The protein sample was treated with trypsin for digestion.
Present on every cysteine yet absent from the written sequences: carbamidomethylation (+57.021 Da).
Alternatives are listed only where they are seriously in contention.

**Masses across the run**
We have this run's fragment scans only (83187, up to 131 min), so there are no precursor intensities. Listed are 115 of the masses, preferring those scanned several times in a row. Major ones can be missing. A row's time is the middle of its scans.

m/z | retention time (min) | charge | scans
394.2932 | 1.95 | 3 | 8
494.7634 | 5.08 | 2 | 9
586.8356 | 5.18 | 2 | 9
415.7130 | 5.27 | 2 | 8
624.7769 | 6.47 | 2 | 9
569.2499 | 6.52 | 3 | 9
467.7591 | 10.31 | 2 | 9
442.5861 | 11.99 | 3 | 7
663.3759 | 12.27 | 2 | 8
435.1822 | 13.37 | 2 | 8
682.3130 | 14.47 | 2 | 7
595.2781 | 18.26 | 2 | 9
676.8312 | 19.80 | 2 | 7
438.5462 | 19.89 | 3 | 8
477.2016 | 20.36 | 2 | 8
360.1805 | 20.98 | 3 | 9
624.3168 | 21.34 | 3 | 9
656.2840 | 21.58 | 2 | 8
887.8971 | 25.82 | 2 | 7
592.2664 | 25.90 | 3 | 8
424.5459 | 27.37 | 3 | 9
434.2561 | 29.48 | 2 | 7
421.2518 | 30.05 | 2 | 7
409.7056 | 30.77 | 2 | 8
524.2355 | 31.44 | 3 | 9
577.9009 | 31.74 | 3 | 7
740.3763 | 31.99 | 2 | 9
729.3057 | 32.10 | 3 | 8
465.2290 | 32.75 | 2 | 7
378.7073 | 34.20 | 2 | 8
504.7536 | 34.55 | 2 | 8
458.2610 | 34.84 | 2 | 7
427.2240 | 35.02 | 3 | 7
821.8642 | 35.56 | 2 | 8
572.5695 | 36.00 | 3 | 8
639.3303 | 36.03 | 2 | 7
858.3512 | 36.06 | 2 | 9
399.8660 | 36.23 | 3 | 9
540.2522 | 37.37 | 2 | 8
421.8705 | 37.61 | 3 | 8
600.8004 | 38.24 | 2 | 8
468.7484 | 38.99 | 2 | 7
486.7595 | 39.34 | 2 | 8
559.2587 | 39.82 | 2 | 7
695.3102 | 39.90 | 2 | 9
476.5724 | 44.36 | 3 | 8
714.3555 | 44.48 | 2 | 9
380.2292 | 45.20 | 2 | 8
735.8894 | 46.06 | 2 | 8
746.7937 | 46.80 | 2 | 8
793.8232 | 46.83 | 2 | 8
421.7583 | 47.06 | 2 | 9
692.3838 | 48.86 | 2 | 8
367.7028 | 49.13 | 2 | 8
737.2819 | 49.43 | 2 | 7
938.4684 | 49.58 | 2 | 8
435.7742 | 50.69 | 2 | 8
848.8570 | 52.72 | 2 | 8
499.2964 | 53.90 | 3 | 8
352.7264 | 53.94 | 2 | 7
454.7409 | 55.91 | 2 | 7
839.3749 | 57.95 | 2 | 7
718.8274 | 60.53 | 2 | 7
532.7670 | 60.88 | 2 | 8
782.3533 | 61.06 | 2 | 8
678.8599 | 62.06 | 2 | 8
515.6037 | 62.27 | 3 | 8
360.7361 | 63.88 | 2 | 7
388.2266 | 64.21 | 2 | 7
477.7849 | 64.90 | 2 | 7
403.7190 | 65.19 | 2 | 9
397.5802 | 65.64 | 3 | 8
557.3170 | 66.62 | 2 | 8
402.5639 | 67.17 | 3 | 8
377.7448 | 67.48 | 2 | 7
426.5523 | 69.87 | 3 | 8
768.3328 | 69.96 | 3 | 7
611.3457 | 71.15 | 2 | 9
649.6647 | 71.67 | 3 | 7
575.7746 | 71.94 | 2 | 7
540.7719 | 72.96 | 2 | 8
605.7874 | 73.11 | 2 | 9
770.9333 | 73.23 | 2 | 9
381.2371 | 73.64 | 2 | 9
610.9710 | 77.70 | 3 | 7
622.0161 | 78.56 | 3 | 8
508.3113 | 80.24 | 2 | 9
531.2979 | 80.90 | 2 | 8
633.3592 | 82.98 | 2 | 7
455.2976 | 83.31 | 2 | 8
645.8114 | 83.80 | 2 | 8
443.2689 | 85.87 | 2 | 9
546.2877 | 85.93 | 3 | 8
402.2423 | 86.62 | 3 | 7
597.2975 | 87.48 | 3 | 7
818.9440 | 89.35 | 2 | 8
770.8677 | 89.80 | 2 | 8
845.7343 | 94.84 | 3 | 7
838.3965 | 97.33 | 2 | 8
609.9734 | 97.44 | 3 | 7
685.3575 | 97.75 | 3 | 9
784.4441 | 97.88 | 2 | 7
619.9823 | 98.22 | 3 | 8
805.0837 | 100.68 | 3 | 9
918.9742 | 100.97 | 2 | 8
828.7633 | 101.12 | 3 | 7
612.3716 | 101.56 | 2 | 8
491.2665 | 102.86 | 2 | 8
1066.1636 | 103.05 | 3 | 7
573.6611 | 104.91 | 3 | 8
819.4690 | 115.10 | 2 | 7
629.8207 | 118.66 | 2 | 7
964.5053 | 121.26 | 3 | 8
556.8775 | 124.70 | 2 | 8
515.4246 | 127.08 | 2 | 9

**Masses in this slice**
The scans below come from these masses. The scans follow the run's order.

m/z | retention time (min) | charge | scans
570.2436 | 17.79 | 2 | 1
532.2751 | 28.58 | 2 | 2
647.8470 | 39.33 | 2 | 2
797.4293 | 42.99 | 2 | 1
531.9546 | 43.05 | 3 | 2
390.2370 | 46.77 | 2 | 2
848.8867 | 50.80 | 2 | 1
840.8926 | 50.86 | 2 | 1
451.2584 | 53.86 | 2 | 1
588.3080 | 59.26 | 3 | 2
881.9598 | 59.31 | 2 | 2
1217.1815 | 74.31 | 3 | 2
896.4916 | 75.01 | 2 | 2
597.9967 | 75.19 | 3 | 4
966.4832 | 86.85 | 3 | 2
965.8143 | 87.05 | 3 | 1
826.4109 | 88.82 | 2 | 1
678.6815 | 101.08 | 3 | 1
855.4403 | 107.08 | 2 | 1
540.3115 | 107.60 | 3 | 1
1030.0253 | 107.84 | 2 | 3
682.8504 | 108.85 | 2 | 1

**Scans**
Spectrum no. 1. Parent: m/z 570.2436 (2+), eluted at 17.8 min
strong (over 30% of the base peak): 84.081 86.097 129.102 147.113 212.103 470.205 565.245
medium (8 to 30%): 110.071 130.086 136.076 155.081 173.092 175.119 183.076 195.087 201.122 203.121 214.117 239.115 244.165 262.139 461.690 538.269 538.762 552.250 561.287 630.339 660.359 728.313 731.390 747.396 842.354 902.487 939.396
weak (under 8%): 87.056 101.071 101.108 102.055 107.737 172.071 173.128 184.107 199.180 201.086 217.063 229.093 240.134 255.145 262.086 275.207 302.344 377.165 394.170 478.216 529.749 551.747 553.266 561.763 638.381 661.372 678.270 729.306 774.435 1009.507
Sequences that fit: {"EAPNYSTDDK": "90%"}
Peaks accounted for: imm K-NH3 = 84.081; imm N = 87.056; imm K = 101.108; a1 = 102.055; y1-H2O = 129.102; y1-NH3 = 130.086; imm Y = 136.076; y1 = 147.113; a2 = 173.092; b2-H2O = 183.076; b2 = 201.086; y2 = 262.139; y3 = 377.165; b4-H2O = 394.170; y8-NH3++ = 461.690; y8++ = 470.205; y4 = 478.216; y5 = 565.245; int PNYSTD = 678.270; y6 = 728.313; y7 = 842.354; y8 = 939.396

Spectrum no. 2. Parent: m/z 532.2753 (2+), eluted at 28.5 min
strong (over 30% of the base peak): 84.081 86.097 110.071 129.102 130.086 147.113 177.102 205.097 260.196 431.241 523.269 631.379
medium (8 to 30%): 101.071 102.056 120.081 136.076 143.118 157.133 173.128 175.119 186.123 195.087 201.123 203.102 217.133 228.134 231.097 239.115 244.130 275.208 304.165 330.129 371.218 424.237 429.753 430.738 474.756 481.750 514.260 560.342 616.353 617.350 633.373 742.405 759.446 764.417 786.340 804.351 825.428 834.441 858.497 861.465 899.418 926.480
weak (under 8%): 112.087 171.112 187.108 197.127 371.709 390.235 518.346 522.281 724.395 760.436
Sequences that fit: {"HTTFSTELK": "99%"}
Peaks accounted for: imm K-NH3 = 84.081; imm L/I = 86.097; imm E = 102.056; imm H = 110.071; imm F = 120.081; y1-H2O = 129.102; y1-NH3 = 130.086; y1 = 147.113; b2 = 239.115; y2 = 260.196; precursor-H2O++ = 523.269; b7-H2O = 786.340; b7 = 804.351; y7 = 825.428; b8-H2O = 899.418; y8 = 926.480

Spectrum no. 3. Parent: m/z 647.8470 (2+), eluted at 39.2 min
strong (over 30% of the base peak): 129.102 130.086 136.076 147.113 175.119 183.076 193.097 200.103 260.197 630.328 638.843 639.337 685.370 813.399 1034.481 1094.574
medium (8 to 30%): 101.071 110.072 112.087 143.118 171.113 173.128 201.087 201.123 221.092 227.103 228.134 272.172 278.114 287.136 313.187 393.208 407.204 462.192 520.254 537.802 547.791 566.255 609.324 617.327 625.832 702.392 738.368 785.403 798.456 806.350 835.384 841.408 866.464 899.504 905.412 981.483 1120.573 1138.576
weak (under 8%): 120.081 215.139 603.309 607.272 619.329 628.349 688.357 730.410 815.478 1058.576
Sequences that fit: {"AQLDKEYADIK isolated at M+1": "90%"}
Peaks accounted for: imm Q = 101.071; y1-H2O = 129.102; y1-NH3 = 130.086; imm Y = 136.076; y1 = 147.113; b2-NH3 = 183.076; b2 = 200.103; y2 = 260.197; b3 = 313.187; y9++ = 547.791; y10-NH3++ = 603.309; y5 = 609.324; y6 = 738.368; y7 = 866.464; y8 = 981.483; b9 = 1034.481; y9 = 1094.574

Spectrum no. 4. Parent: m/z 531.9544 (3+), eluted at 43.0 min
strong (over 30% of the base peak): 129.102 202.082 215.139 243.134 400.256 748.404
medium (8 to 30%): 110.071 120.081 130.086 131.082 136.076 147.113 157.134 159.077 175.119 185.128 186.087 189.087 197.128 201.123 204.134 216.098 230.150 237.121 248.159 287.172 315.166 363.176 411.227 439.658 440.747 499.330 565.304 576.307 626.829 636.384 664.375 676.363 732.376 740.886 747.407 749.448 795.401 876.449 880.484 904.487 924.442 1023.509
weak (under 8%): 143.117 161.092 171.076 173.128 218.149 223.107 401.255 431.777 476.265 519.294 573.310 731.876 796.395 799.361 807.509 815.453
Sequences that fit: {"LEVTKVEGNNVYTK": "99%"}
Peaks accounted for: y1-H2O = 129.102; y1-NH3 = 130.086; imm Y = 136.076; y1 = 147.113; a2 = 215.139; y2-H2O = 230.150; b2 = 243.134; y2 = 248.159; y3 = 411.227; y10++ = 576.307; y11++ = 626.829; y12++ = 676.363; y13-H2O++ = 731.876; y13-NH3++ = 732.376; y13++ = 740.886; y7 = 795.401; y8 = 924.442; y9 = 1023.509

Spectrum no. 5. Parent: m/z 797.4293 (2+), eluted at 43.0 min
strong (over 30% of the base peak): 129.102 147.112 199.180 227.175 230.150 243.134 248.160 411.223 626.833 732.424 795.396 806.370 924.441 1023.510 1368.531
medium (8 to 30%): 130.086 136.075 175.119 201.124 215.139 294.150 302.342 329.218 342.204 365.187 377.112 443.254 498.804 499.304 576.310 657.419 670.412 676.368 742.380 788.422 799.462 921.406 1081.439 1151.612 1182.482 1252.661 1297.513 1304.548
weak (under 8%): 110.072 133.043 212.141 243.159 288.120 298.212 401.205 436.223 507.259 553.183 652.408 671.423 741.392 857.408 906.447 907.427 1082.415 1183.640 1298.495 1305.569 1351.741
The same neutral mass as scan 4, in a different charge state and at about the same time. Recurring here: scan 4's y2, y3, y7, y8, y9, y10++, y11++ and y12++.
Sequences that fit: {"LEVTKVEGNNVYTK": "99%"}
Peaks accounted for: y1-H2O = 129.102; y1-NH3 = 130.086; imm Y = 136.075; y1 = 147.112; int VT = 201.124; a2 = 215.139; y2-H2O = 230.150; b2 = 243.134; y2 = 248.160; int VTK = 329.218; b3 = 342.204; y3 = 411.223; b4 = 443.254; y10++ = 576.310; y11++ = 626.833; b6-H2O = 652.408; b6 = 670.412; y12++ = 676.368; precursor-H2O++ = 788.422; y7 = 795.396; b7 = 799.462; y8-H2O = 906.447; y8-NH3 = 907.427; y8 = 924.441; y9 = 1023.510; y10 = 1151.612; b11 = 1183.640; y11 = 1252.661; y12 = 1351.741

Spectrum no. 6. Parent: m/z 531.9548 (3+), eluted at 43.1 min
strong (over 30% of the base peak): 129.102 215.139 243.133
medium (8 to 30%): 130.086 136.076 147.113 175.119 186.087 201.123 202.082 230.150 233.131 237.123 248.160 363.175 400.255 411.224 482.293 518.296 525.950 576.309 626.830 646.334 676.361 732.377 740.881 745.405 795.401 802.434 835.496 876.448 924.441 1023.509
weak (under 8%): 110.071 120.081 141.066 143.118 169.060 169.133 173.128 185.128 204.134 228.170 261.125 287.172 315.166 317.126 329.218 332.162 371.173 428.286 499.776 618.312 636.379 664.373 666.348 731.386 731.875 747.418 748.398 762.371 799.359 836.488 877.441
Same precursor as scan 4 and at about the same time. Shared peaks include that scan's y3, y7, y8, y9, y10++, y11++, y12++ and y13++.
Sequences that fit: {"LEVTKVEGNNVYTK": "99%"}
Peaks accounted for: y1-H2O = 129.102; y1-NH3 = 130.086; imm Y = 136.076; y1 = 147.113; int VT-CO = 173.128; int VT = 201.123; a2 = 215.139; int KV = 228.170; y2-H2O = 230.150; b2 = 243.133; y2 = 248.160; int VTK = 329.218; y3 = 411.224; int VTKV = 428.286; precursor-H2O+++ = 525.950; y10++ = 576.309; y11-NH3++ = 618.312; y11++ = 626.830; y12++ = 676.361; y13-H2O++ = 731.875; y13-NH3++ = 732.377; y13++ = 740.881; y7 = 795.401; y8 = 924.441; y9 = 1023.509

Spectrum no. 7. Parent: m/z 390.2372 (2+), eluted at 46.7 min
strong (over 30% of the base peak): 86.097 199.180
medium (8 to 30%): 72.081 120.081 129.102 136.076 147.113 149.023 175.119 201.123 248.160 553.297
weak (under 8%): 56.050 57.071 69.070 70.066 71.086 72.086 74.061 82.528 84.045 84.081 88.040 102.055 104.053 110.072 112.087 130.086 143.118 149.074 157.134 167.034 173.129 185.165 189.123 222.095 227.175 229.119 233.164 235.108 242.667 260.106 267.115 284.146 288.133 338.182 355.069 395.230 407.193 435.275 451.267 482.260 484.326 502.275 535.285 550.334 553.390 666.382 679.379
Sequences that fit: {"ILASFTK": "95%"}
Peaks accounted for: imm T = 74.061; imm K-NH3 = 84.081; imm L/I = 86.097; imm F = 120.081; y1-H2O = 129.102; y1-NH3 = 130.086; y1 = 147.113; a2 = 199.180; b2 = 227.175; int SF = 235.108; y2 = 248.160; y3 = 395.230; int ASFT = 407.193; y4 = 482.260; y5-H2O = 535.285; y5 = 553.297; y6 = 666.382

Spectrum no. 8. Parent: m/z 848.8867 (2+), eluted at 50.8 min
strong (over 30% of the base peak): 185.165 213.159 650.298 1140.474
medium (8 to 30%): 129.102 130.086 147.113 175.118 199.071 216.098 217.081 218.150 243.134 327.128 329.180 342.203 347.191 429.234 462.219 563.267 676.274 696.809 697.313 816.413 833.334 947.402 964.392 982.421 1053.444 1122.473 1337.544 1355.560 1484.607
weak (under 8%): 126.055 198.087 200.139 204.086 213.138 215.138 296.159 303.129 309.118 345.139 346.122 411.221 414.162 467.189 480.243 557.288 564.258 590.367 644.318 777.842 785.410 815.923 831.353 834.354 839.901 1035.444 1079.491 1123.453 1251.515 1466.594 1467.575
Sequences that fit: {"VLESQSANW[Dioxidation]STDEAK": "90%"}
Peaks accounted for: y1-H2O = 129.102; y1-NH3 = 130.086; y1 = 147.113; a2 = 185.165; int SQ-H2O = 198.087; int ES-H2O = 199.071; y2-H2O = 200.139; b2 = 213.159; int LE-CO = 215.138; int SQ = 216.098; int ES = 217.081; y2 = 218.150; int LE = 243.134; int SQS = 303.129; int ESQ-H2O = 327.128; y3-H2O = 329.180; b3 = 342.203; int ESQ = 345.139; int TDE = 346.122; y3 = 347.191; b4-H2O = 411.221; b4 = 429.234; y4 = 462.219; b5 = 557.288; y5 = 563.267; b6 = 644.318; y6 = 650.298; y8-H2O = 964.392; y8 = 982.421; y9-H2O = 1035.444; y9 = 1053.444; y10-H2O = 1122.473; y10-NH3 = 1123.453; y10 = 1140.474; y11-NH3 = 1251.515; y12-H2O = 1337.544; y12 = 1355.560; y13-H2O = 1466.594; y13-NH3 = 1467.575; y13 = 1484.607

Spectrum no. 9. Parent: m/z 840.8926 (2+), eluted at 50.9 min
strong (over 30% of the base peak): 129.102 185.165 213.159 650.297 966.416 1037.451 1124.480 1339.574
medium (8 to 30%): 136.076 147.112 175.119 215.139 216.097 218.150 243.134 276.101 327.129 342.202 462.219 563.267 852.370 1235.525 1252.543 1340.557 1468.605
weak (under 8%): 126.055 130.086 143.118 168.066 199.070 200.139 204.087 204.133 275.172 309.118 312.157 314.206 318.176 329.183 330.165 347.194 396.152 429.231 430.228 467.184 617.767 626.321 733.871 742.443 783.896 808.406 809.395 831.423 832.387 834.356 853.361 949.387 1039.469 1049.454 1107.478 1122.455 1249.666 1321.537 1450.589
Against scan 8, this peptide measures about 15.99 Da lighter. Shared peaks include that scan's b3, b4, y1, y2, y3, y4, y5 and y6. Shifted by that mass: that scan's y8 to 966.416, y9 to 1037.451, y10 to 1124.480, y12 to 1339.574, y13 to 1468.605.
Sequences that fit: {"VLESQSANW[Oxidation]STDEAK": "90%"}
Peaks accounted for: y1-H2O = 129.102; y1-NH3 = 130.086; y1 = 147.112; a2 = 185.165; y2-H2O = 200.139; b2 = 213.159; int LE-CO = 215.139; int SQ = 216.097; y2 = 218.150; int LE = 243.134; a3 = 314.206; y3-H2O = 329.183; y3-NH3 = 330.165; b3 = 342.202; y3 = 347.194; b4 = 429.231; y4 = 462.219; y5 = 563.267; y11-H2O++ = 617.767; y6 = 650.297; y7-H2O = 834.356; y7 = 852.370; y8-NH3 = 949.387; y8 = 966.416; y9 = 1037.451; y10 = 1124.480; y11-NH3 = 1235.525; y11 = 1252.543; y12 = 1339.574; y13 = 1468.605

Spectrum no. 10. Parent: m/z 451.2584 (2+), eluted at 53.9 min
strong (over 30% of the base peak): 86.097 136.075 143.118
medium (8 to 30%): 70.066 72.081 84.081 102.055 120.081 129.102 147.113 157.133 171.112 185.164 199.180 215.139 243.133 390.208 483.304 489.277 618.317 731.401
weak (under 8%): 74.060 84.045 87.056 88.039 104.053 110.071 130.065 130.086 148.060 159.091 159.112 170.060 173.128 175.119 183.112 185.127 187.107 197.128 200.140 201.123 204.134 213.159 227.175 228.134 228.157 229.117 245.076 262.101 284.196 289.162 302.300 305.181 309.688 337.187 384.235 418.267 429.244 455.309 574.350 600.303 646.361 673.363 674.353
Sequences that fit: {"GILEVTGGR": "99%"}
Peaks accounted for: imm V = 72.081; imm T = 74.060; imm E-H2O = 84.045; imm L/I = 86.097; imm E = 102.055; a2 = 143.118; b2 = 171.112; int VT-CO = 173.128; y1 = 175.119; int VT-H2O = 183.112; int IL-CO = 199.180; int VT = 201.123; int LE-CO = 215.139; int IL = 227.175; int EV = 229.117; int LE = 243.133; b3 = 284.196; y3 = 289.162; y4 = 390.208; y5 = 489.277; y6-H2O = 600.303; y6 = 618.317; y7 = 731.401

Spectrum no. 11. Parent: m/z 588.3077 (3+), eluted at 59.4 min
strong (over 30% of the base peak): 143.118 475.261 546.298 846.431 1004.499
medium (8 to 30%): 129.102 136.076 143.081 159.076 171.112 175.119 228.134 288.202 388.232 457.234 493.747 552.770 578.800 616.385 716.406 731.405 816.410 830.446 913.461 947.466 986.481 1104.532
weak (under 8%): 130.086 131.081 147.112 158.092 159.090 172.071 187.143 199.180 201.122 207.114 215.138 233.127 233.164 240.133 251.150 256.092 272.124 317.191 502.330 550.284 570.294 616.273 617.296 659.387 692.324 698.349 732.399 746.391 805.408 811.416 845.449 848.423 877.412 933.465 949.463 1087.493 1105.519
Sequences that fit: {"AAEYKELQNGIASAAAR": "99%"}
Peaks accounted for: int AS-CO = 131.081; imm Y = 136.076; b2 = 143.081; int GI-CO = 143.118; y1-NH3 = 158.092; int AS = 159.076; int GI = 171.112; int NG = 172.071; y1 = 175.119; b3 = 272.124; y3 = 317.191; y4 = 388.232; y5 = 475.261; y6 = 546.298; b10++ = 552.770; y7 = 659.387; b6 = 692.324; y8 = 716.406; y14++ = 746.391; b7 = 805.408; y9 = 830.446; y16++ = 846.431; b8 = 933.465; b10 = 1104.532

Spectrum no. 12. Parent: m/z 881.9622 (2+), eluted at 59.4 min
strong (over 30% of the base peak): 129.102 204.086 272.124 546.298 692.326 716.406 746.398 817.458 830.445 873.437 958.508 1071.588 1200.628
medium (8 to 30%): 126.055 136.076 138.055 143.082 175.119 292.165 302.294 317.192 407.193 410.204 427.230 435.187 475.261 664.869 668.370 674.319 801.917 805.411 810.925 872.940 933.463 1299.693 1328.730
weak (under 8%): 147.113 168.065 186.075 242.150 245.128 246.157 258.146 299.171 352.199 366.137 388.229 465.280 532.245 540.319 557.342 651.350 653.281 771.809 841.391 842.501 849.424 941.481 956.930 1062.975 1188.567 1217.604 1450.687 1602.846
The same neutral mass as scan 11, at another charge and at about the same time. Shared peaks include that scan's y1, y3, y4, y5, y6, y8, y9 and y14++.
Sequences that fit: {"AAEYKELQNGIASAAAR": "99%"}
Peaks accounted for: imm Y = 136.076; b2 = 143.082; y1 = 175.119; int LQ = 242.150; y2 = 246.157; int KE = 258.146; b3 = 272.124; int YK = 292.165; y3 = 317.192; y4 = 388.229; a4 = 407.193; b4 = 435.187; y5 = 475.261; y6 = 546.298; y13++ = 664.869; b6-H2O = 674.319; b6 = 692.326; y8 = 716.406; y14++ = 746.398; y15-H2O++ = 801.917; b7 = 805.411; y15++ = 810.925; y9 = 830.445; precursor-H2O++ = 872.940; precursor-NH3++ = 873.437; b8 = 933.463; y10-NH3 = 941.481; y10 = 958.508; y11 = 1071.588; y12 = 1200.628; b11 = 1217.604; y13 = 1328.730

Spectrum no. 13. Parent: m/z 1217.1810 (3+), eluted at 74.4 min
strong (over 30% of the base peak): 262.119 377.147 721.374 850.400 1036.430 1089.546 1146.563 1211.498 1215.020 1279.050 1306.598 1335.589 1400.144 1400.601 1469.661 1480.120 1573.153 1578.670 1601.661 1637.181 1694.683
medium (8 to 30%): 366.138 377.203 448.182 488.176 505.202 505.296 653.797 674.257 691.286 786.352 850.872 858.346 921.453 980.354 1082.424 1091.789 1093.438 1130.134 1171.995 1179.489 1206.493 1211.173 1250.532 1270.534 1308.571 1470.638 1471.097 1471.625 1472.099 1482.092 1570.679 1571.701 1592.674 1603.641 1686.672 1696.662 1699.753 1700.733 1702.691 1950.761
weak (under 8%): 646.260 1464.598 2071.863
Sequences that fit: {"NFDAGWCEIGASRNPCDETYCGPAAESEKETK": "99%"}
Peaks accounted for: b2 = 262.119; b3 = 377.147; y3 = 377.203; b4 = 448.182; b5-NH3 = 488.176; b5 = 505.202; y4 = 505.296; y12++ = 653.797; b6-NH3 = 674.257; b6 = 691.286; y6 = 721.374; y7 = 850.400; y8 = 921.453; b8 = 980.354; y18++ = 1036.430; b19-NH3++ = 1082.424; y10 = 1089.546; b9 = 1093.438; y30+++ = 1130.134; y11 = 1146.563; y21-NH3++ = 1206.493; precursor-H2O+++ = 1211.173; precursor-NH3+++ = 1211.498; y21++ = 1215.020; y22++ = 1250.532; y23-NH3++ = 1270.534; y23++ = 1279.050; y12 = 1306.598; y24++ = 1335.589; y13 = 1469.661; y26-H2O++ = 1471.097; y26-NH3++ = 1471.625; y26++ = 1480.120; y14 = 1570.679; b28++ = 1573.153; b14 = 1578.670; y28-H2O++ = 1592.674; y28++ = 1601.661; b29++ = 1637.181; y30++ = 1694.683; y15 = 1699.753; b17 = 1950.761; y18 = 2071.863

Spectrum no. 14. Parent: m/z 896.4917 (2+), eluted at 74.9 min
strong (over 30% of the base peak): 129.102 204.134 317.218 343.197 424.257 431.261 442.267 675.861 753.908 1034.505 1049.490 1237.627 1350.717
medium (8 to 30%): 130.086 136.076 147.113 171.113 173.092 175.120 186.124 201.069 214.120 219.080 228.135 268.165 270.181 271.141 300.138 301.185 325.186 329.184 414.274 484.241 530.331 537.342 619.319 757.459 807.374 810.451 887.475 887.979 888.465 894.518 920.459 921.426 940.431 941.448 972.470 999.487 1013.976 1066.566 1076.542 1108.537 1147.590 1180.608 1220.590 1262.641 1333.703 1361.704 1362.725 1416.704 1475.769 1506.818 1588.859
Sequences that fit: {"ATIGVIGNGDHNLVNIGK": "99%"}
Peaks accounted for: y1-H2O = 129.102; y1-NH3 = 130.086; y1 = 147.113; int IG = 171.113; b2 = 173.092; y2-H2O = 186.124; y2 = 204.134; int VN = 214.120; int NL = 228.135; b3-H2O = 268.165; int IGV = 270.181; y3 = 317.218; b4-H2O = 325.186; b4 = 343.197; a5 = 414.274; b5-H2O = 424.257; y4 = 431.261; b5 = 442.267; y5 = 530.331; b6-H2O = 537.342; y12++ = 619.319; y13++ = 675.861; y15++ = 753.908; y7 = 757.459; y16++ = 810.451; precursor-NH3++ = 887.979; y8 = 894.518; y10 = 1066.566; y11 = 1180.608; y12 = 1237.627; b13 = 1262.641; y13 = 1350.717; b15 = 1475.769; y15 = 1506.818; b16 = 1588.859

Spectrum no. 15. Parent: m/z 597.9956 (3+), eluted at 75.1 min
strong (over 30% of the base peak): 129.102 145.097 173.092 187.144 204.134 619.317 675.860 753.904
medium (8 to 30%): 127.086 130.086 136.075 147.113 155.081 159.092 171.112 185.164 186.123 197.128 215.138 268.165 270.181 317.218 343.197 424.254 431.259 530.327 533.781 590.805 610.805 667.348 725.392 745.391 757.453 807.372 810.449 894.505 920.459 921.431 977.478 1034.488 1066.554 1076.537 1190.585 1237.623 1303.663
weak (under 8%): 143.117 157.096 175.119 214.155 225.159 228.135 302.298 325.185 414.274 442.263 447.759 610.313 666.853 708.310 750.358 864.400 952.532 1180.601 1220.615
The same neutral mass as scan 14, at another charge and at about the same time. The peaks in common include that scan's y8, y10, y11, y12, y12++, y13++, y15++ and y16++.
Sequences that fit: {"ATIGVIGNGDHNLVNIGK": "99%"}
Peaks accounted for: y1-H2O = 129.102; y1-NH3 = 130.086; int IG-CO = 143.117; a2 = 145.097; y1 = 147.113; b2-H2O = 155.081; int GV = 157.096; int IG = 171.112; b2 = 173.092; y2-H2O = 186.123; int TI-CO = 187.144; int TI-H2O = 197.128; y2 = 204.134; int TI = 215.138; int NL = 228.135; b3-H2O = 268.165; int IGV = 270.181; y3 = 317.218; b4-H2O = 325.185; b4 = 343.197; b5-H2O = 424.254; y4 = 431.259; b5 = 442.263; y8++ = 447.759; y5 = 530.327; y10++ = 533.781; y11++ = 590.805; y12-H2O++ = 610.313; y12-NH3++ = 610.805; y12++ = 619.317; y13-H2O++ = 666.853; y13-NH3++ = 667.348; y13++ = 675.860; y14++ = 725.392; y15-NH3++ = 745.391; y15++ = 753.904; y7 = 757.453; y16++ = 810.449; y8 = 894.505; y10 = 1066.554; y11 = 1180.601; y12-NH3 = 1220.615; y12 = 1237.623

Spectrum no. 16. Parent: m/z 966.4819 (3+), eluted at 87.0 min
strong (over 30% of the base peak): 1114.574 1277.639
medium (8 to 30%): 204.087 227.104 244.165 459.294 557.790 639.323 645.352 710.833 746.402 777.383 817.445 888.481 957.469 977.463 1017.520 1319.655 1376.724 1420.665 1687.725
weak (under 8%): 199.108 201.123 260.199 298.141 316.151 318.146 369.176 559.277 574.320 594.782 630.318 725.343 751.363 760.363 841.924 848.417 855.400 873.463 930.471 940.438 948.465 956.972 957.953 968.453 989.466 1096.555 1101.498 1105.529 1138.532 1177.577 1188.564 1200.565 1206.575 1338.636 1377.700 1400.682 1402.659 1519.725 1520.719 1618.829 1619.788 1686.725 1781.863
Sequences that fit: {"AFKETAEAEGATVDVVYPEAATADAQIK isolated at M+2": "99%"}
Peaks accounted for: int PE-CO = 199.108; int TV = 201.123; int PE = 227.104; y2 = 260.199; int PEA = 298.141; int TVD = 316.151; int PEAA = 369.176; y4 = 459.294; y11++ = 557.790; y5 = 574.320; b12-H2O++ = 594.782; b6-H2O = 630.318; y12++ = 639.323; y6 = 645.352; b14++ = 710.833; y7 = 746.402; b15-H2O++ = 751.363; b15++ = 760.363; b7 = 777.383; y8 = 817.445; b8 = 848.417; y9 = 888.481; b9 = 977.463; y10 = 1017.520; y11-H2O = 1096.555; b11 = 1105.529; y11 = 1114.574; b12-H2O = 1188.564; b12 = 1206.575; y12 = 1277.639; y13 = 1376.724; b14-H2O = 1402.659; b14 = 1420.665; b15 = 1519.725; b15 M+1 = 1520.719; b17 = 1781.863

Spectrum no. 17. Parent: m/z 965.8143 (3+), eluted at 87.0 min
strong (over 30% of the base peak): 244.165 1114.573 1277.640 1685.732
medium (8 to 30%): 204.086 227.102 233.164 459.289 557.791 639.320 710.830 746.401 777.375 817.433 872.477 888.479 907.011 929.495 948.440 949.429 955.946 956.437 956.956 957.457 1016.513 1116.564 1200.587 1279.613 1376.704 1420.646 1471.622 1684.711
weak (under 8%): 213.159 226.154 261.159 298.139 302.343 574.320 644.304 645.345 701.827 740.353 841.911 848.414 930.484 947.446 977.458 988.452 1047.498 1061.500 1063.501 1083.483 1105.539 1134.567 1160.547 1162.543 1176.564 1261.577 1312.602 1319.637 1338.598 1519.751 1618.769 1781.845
Sequences that fit: {"AFKETAEAEGATVDVVYPEAATADAQIK": "90%"}
Peaks accounted for: int PE = 227.102; int PEA = 298.139; y4 = 459.289; y11++ = 557.791; y5 = 574.320; y12++ = 639.320; b13-H2O++ = 644.304; y6 = 645.345; b14-H2O++ = 701.827; b14++ = 710.830; y7 = 746.401; b7 = 777.375; y8 = 817.433; b8 = 848.414; y9 = 888.479; b9 = 977.458; y11 = 1114.573; y12 = 1277.640; y13 = 1376.704; b14 = 1420.646; b15 = 1519.751; b16 = 1618.769; b17 = 1781.845

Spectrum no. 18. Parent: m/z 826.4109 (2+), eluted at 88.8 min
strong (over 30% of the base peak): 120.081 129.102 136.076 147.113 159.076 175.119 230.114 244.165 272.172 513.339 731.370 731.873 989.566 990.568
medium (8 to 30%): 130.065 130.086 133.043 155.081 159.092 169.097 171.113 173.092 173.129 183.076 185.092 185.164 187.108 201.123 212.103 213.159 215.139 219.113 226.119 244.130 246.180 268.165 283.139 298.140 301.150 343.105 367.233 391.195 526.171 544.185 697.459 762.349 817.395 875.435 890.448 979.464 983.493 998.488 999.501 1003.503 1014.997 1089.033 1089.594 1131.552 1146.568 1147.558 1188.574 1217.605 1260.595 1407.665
Sequences that fit: {"DKFEQQIEELTDR isolated at M+1": "90%"}
Peaks accounted for: imm F = 120.081; y1 = 175.119; b2-H2O = 226.119; b2 = 244.130; b3 = 391.195; y6 = 762.349; precursor-NH3++ = 817.395; y7 = 875.435; y8 = 1003.503; y9 = 1131.552; b10 = 1260.595; y11 = 1407.665

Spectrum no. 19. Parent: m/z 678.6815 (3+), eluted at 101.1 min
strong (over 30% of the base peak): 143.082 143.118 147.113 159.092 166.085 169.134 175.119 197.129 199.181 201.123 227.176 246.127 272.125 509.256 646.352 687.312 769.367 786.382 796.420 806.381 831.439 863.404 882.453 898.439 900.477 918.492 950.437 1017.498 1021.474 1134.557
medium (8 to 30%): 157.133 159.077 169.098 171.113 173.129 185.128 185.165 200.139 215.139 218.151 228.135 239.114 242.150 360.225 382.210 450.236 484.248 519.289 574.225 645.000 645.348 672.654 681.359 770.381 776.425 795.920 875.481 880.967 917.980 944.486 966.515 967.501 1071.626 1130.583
Sequences that fit: {"CIANDIVIIASGCSAQAAAK isolated at M+1": "99%"}
Peaks accounted for: y1 = 147.113; y2-H2O = 200.139; y2-NH3 = 201.123; y2 = 218.151; a2 = 246.127; y4 = 360.225; b5 = 574.225; y7 = 646.352; b6 = 687.312; b7 = 786.382; y8 = 806.381; y9 = 863.404; y10 = 950.437; y11 = 1021.474; y12 = 1134.557

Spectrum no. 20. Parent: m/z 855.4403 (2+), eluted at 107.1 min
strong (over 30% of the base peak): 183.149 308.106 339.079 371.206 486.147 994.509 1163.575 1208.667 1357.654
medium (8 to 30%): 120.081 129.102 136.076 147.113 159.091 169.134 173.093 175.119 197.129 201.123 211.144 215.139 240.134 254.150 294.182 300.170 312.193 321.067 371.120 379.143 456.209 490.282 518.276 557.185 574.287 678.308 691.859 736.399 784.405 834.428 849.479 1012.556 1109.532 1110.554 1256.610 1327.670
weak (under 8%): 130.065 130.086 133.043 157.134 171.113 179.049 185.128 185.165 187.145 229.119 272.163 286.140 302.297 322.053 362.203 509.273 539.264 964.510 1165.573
Sequences that fit: {"AAPITFDPFNNAYIR": "99%"}
Peaks accounted for: imm F = 120.081; imm Y = 136.076; y1 = 175.119; b3 = 240.134; int PIT-H2O = 294.182; int PIT = 312.193; int PITFD = 574.287; y13++ = 784.405; y8 = 994.509; y9 = 1109.532; y10 = 1256.610; y11 = 1357.654

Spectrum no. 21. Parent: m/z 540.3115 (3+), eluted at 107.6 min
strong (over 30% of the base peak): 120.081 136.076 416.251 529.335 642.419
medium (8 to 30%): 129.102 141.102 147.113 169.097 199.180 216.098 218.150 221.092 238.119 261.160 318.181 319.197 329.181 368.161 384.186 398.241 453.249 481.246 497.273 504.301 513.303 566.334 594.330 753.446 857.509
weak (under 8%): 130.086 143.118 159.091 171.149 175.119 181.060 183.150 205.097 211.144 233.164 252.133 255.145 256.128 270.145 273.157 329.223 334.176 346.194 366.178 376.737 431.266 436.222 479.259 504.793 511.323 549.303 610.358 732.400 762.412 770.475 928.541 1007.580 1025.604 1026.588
Sequences that fit: {"YGFLLPASQIIPTAK": "99%"}
Peaks accounted for: imm F = 120.081; y1-H2O = 129.102; y1-NH3 = 130.086; imm Y = 136.076; int PA-CO = 141.102; y1 = 147.113; int PA = 169.097; int LP-CO = 183.150; int GF = 205.097; int LP = 211.144; int SQ = 216.098; y2 = 218.150; b2 = 221.092; int FL-CO = 233.164; int PAS-H2O = 238.119; int PTA-H2O = 252.133; int PAS = 256.128; int FL = 261.160; int PTA = 270.145; int GFL = 318.181; y3 = 319.197; int SQI = 329.181; b3 = 368.161; y7-H2O++ = 376.737; int PASQ = 384.186; y4-H2O = 398.241; y4 = 416.251; int GFLL = 431.266; a4 = 453.249; b4 = 481.246; int PASQI = 497.273; y10-H2O++ = 504.301; y10-NH3++ = 504.793; y5-H2O = 511.323; y10++ = 513.303; y5 = 529.335; a5 = 566.334; b5 = 594.330; int PASQII = 610.358; y6 = 642.419; y7-NH3 = 753.446; b7 = 762.412; y7 = 770.475; y8 = 857.509; y9 = 928.541; y10-H2O = 1007.580; y10 = 1025.604

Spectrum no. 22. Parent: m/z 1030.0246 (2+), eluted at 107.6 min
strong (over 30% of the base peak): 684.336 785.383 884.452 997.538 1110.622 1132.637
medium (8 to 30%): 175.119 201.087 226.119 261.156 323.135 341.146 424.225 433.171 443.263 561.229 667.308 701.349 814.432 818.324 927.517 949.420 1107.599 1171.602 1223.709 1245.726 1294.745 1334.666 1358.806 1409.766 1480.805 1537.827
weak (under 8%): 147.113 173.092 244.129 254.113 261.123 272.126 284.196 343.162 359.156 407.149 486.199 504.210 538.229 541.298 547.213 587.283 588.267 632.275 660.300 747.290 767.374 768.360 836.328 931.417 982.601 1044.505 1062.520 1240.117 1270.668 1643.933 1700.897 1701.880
Sequences that fit: {"EAASYGADALLIVTPYYNK": "99%"}
Peaks accounted for: y1 = 147.113; a2 = 173.092; b2 = 201.087; a3 = 244.129; b3-H2O = 254.113; int PY = 261.123; y2 = 261.156; b3 = 272.126; b4-H2O = 341.146; b4 = 359.156; b5-H2O = 504.210; int PYYN = 538.229; b6-H2O = 561.229; y4 = 587.283; y5-NH3 = 667.308; y5 = 684.336; b8-H2O = 747.290; y6-H2O = 767.374; y6-NH3 = 768.360; y6 = 785.383; b9-H2O = 818.324; y7 = 884.452; b10-H2O = 931.417; b10 = 949.420; y8 = 997.538; b11-H2O = 1044.505; b11 = 1062.520; y9 = 1110.622; y10 = 1223.709; y11 = 1294.745; y12 = 1409.766; y13 = 1480.805; y14 = 1537.827; y15 = 1700.897

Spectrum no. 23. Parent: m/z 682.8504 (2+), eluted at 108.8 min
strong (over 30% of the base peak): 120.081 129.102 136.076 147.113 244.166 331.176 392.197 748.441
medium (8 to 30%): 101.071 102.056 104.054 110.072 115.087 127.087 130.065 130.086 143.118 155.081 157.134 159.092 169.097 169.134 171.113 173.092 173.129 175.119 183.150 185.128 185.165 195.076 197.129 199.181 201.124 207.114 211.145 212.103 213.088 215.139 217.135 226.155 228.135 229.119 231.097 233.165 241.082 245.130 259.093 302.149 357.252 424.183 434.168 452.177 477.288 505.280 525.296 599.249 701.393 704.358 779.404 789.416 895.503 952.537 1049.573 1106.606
Sequences that fit: {"EEGPGFPFFLPK": "99%"}
Peaks accounted for: a1 = 102.056; imm F = 120.081; int GP-CO = 127.087; y1-H2O = 129.102; y1-NH3 = 130.086; y1 = 147.113; int GP = 155.081; int LP-CO = 183.150; int LP = 211.145; int GPG = 212.103; int FP-CO = 217.135; y2-H2O = 226.155; a2 = 231.097; b2-H2O = 241.082; y2 = 244.166; int FP = 245.130; b2 = 259.093; int PGF = 302.149; y3 = 357.252; int FPF = 392.197; b5-H2O = 452.177; int PFFL = 505.280; y9++ = 525.296; b6-H2O = 599.249; y6 = 748.441; y7 = 895.503; y8 = 952.537; y10 = 1106.606

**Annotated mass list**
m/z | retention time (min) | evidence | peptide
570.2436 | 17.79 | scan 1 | EAPNYSTDDK
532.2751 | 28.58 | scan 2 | HTTFSTELK
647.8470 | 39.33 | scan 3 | AQLDKEYADIK isolated at M+1
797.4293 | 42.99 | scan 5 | LEVTKVEGNNVYTK
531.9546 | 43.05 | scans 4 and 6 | LEVTKVEGNNVYTK
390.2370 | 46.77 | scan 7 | ILASFTK
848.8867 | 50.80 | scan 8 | VLESQSANW[Dioxidation]STDEAK
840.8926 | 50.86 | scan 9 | VLESQSANW[Oxidation]STDEAK
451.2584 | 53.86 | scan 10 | GILEVTGGR
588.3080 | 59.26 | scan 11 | AAEYKELQNGIASAAAR
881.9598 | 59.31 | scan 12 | AAEYKELQNGIASAAAR
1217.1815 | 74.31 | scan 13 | NFDAGWCEIGASRNPCDETYCGPAAESEKETK
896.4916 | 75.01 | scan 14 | ATIGVIGNGDHNLVNIGK
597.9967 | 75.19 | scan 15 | ATIGVIGNGDHNLVNIGK
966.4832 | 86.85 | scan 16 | AFKETAEAEGATVDVVYPEAATADAQIK isolated at M+2
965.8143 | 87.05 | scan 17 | AFKETAEAEGATVDVVYPEAATADAQIK
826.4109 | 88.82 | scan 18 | DKFEQQIEELTDR isolated at M+1
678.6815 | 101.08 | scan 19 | CIANDIVIIASGCSAQAAAK isolated at M+1
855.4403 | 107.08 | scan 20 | AAPITFDPFNNAYIR
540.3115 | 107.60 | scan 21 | YGFLLPASQIIPTAK
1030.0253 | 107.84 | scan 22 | EAASYGADALLIVTPYYNK
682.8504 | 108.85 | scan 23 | EEGPGFPFFLPK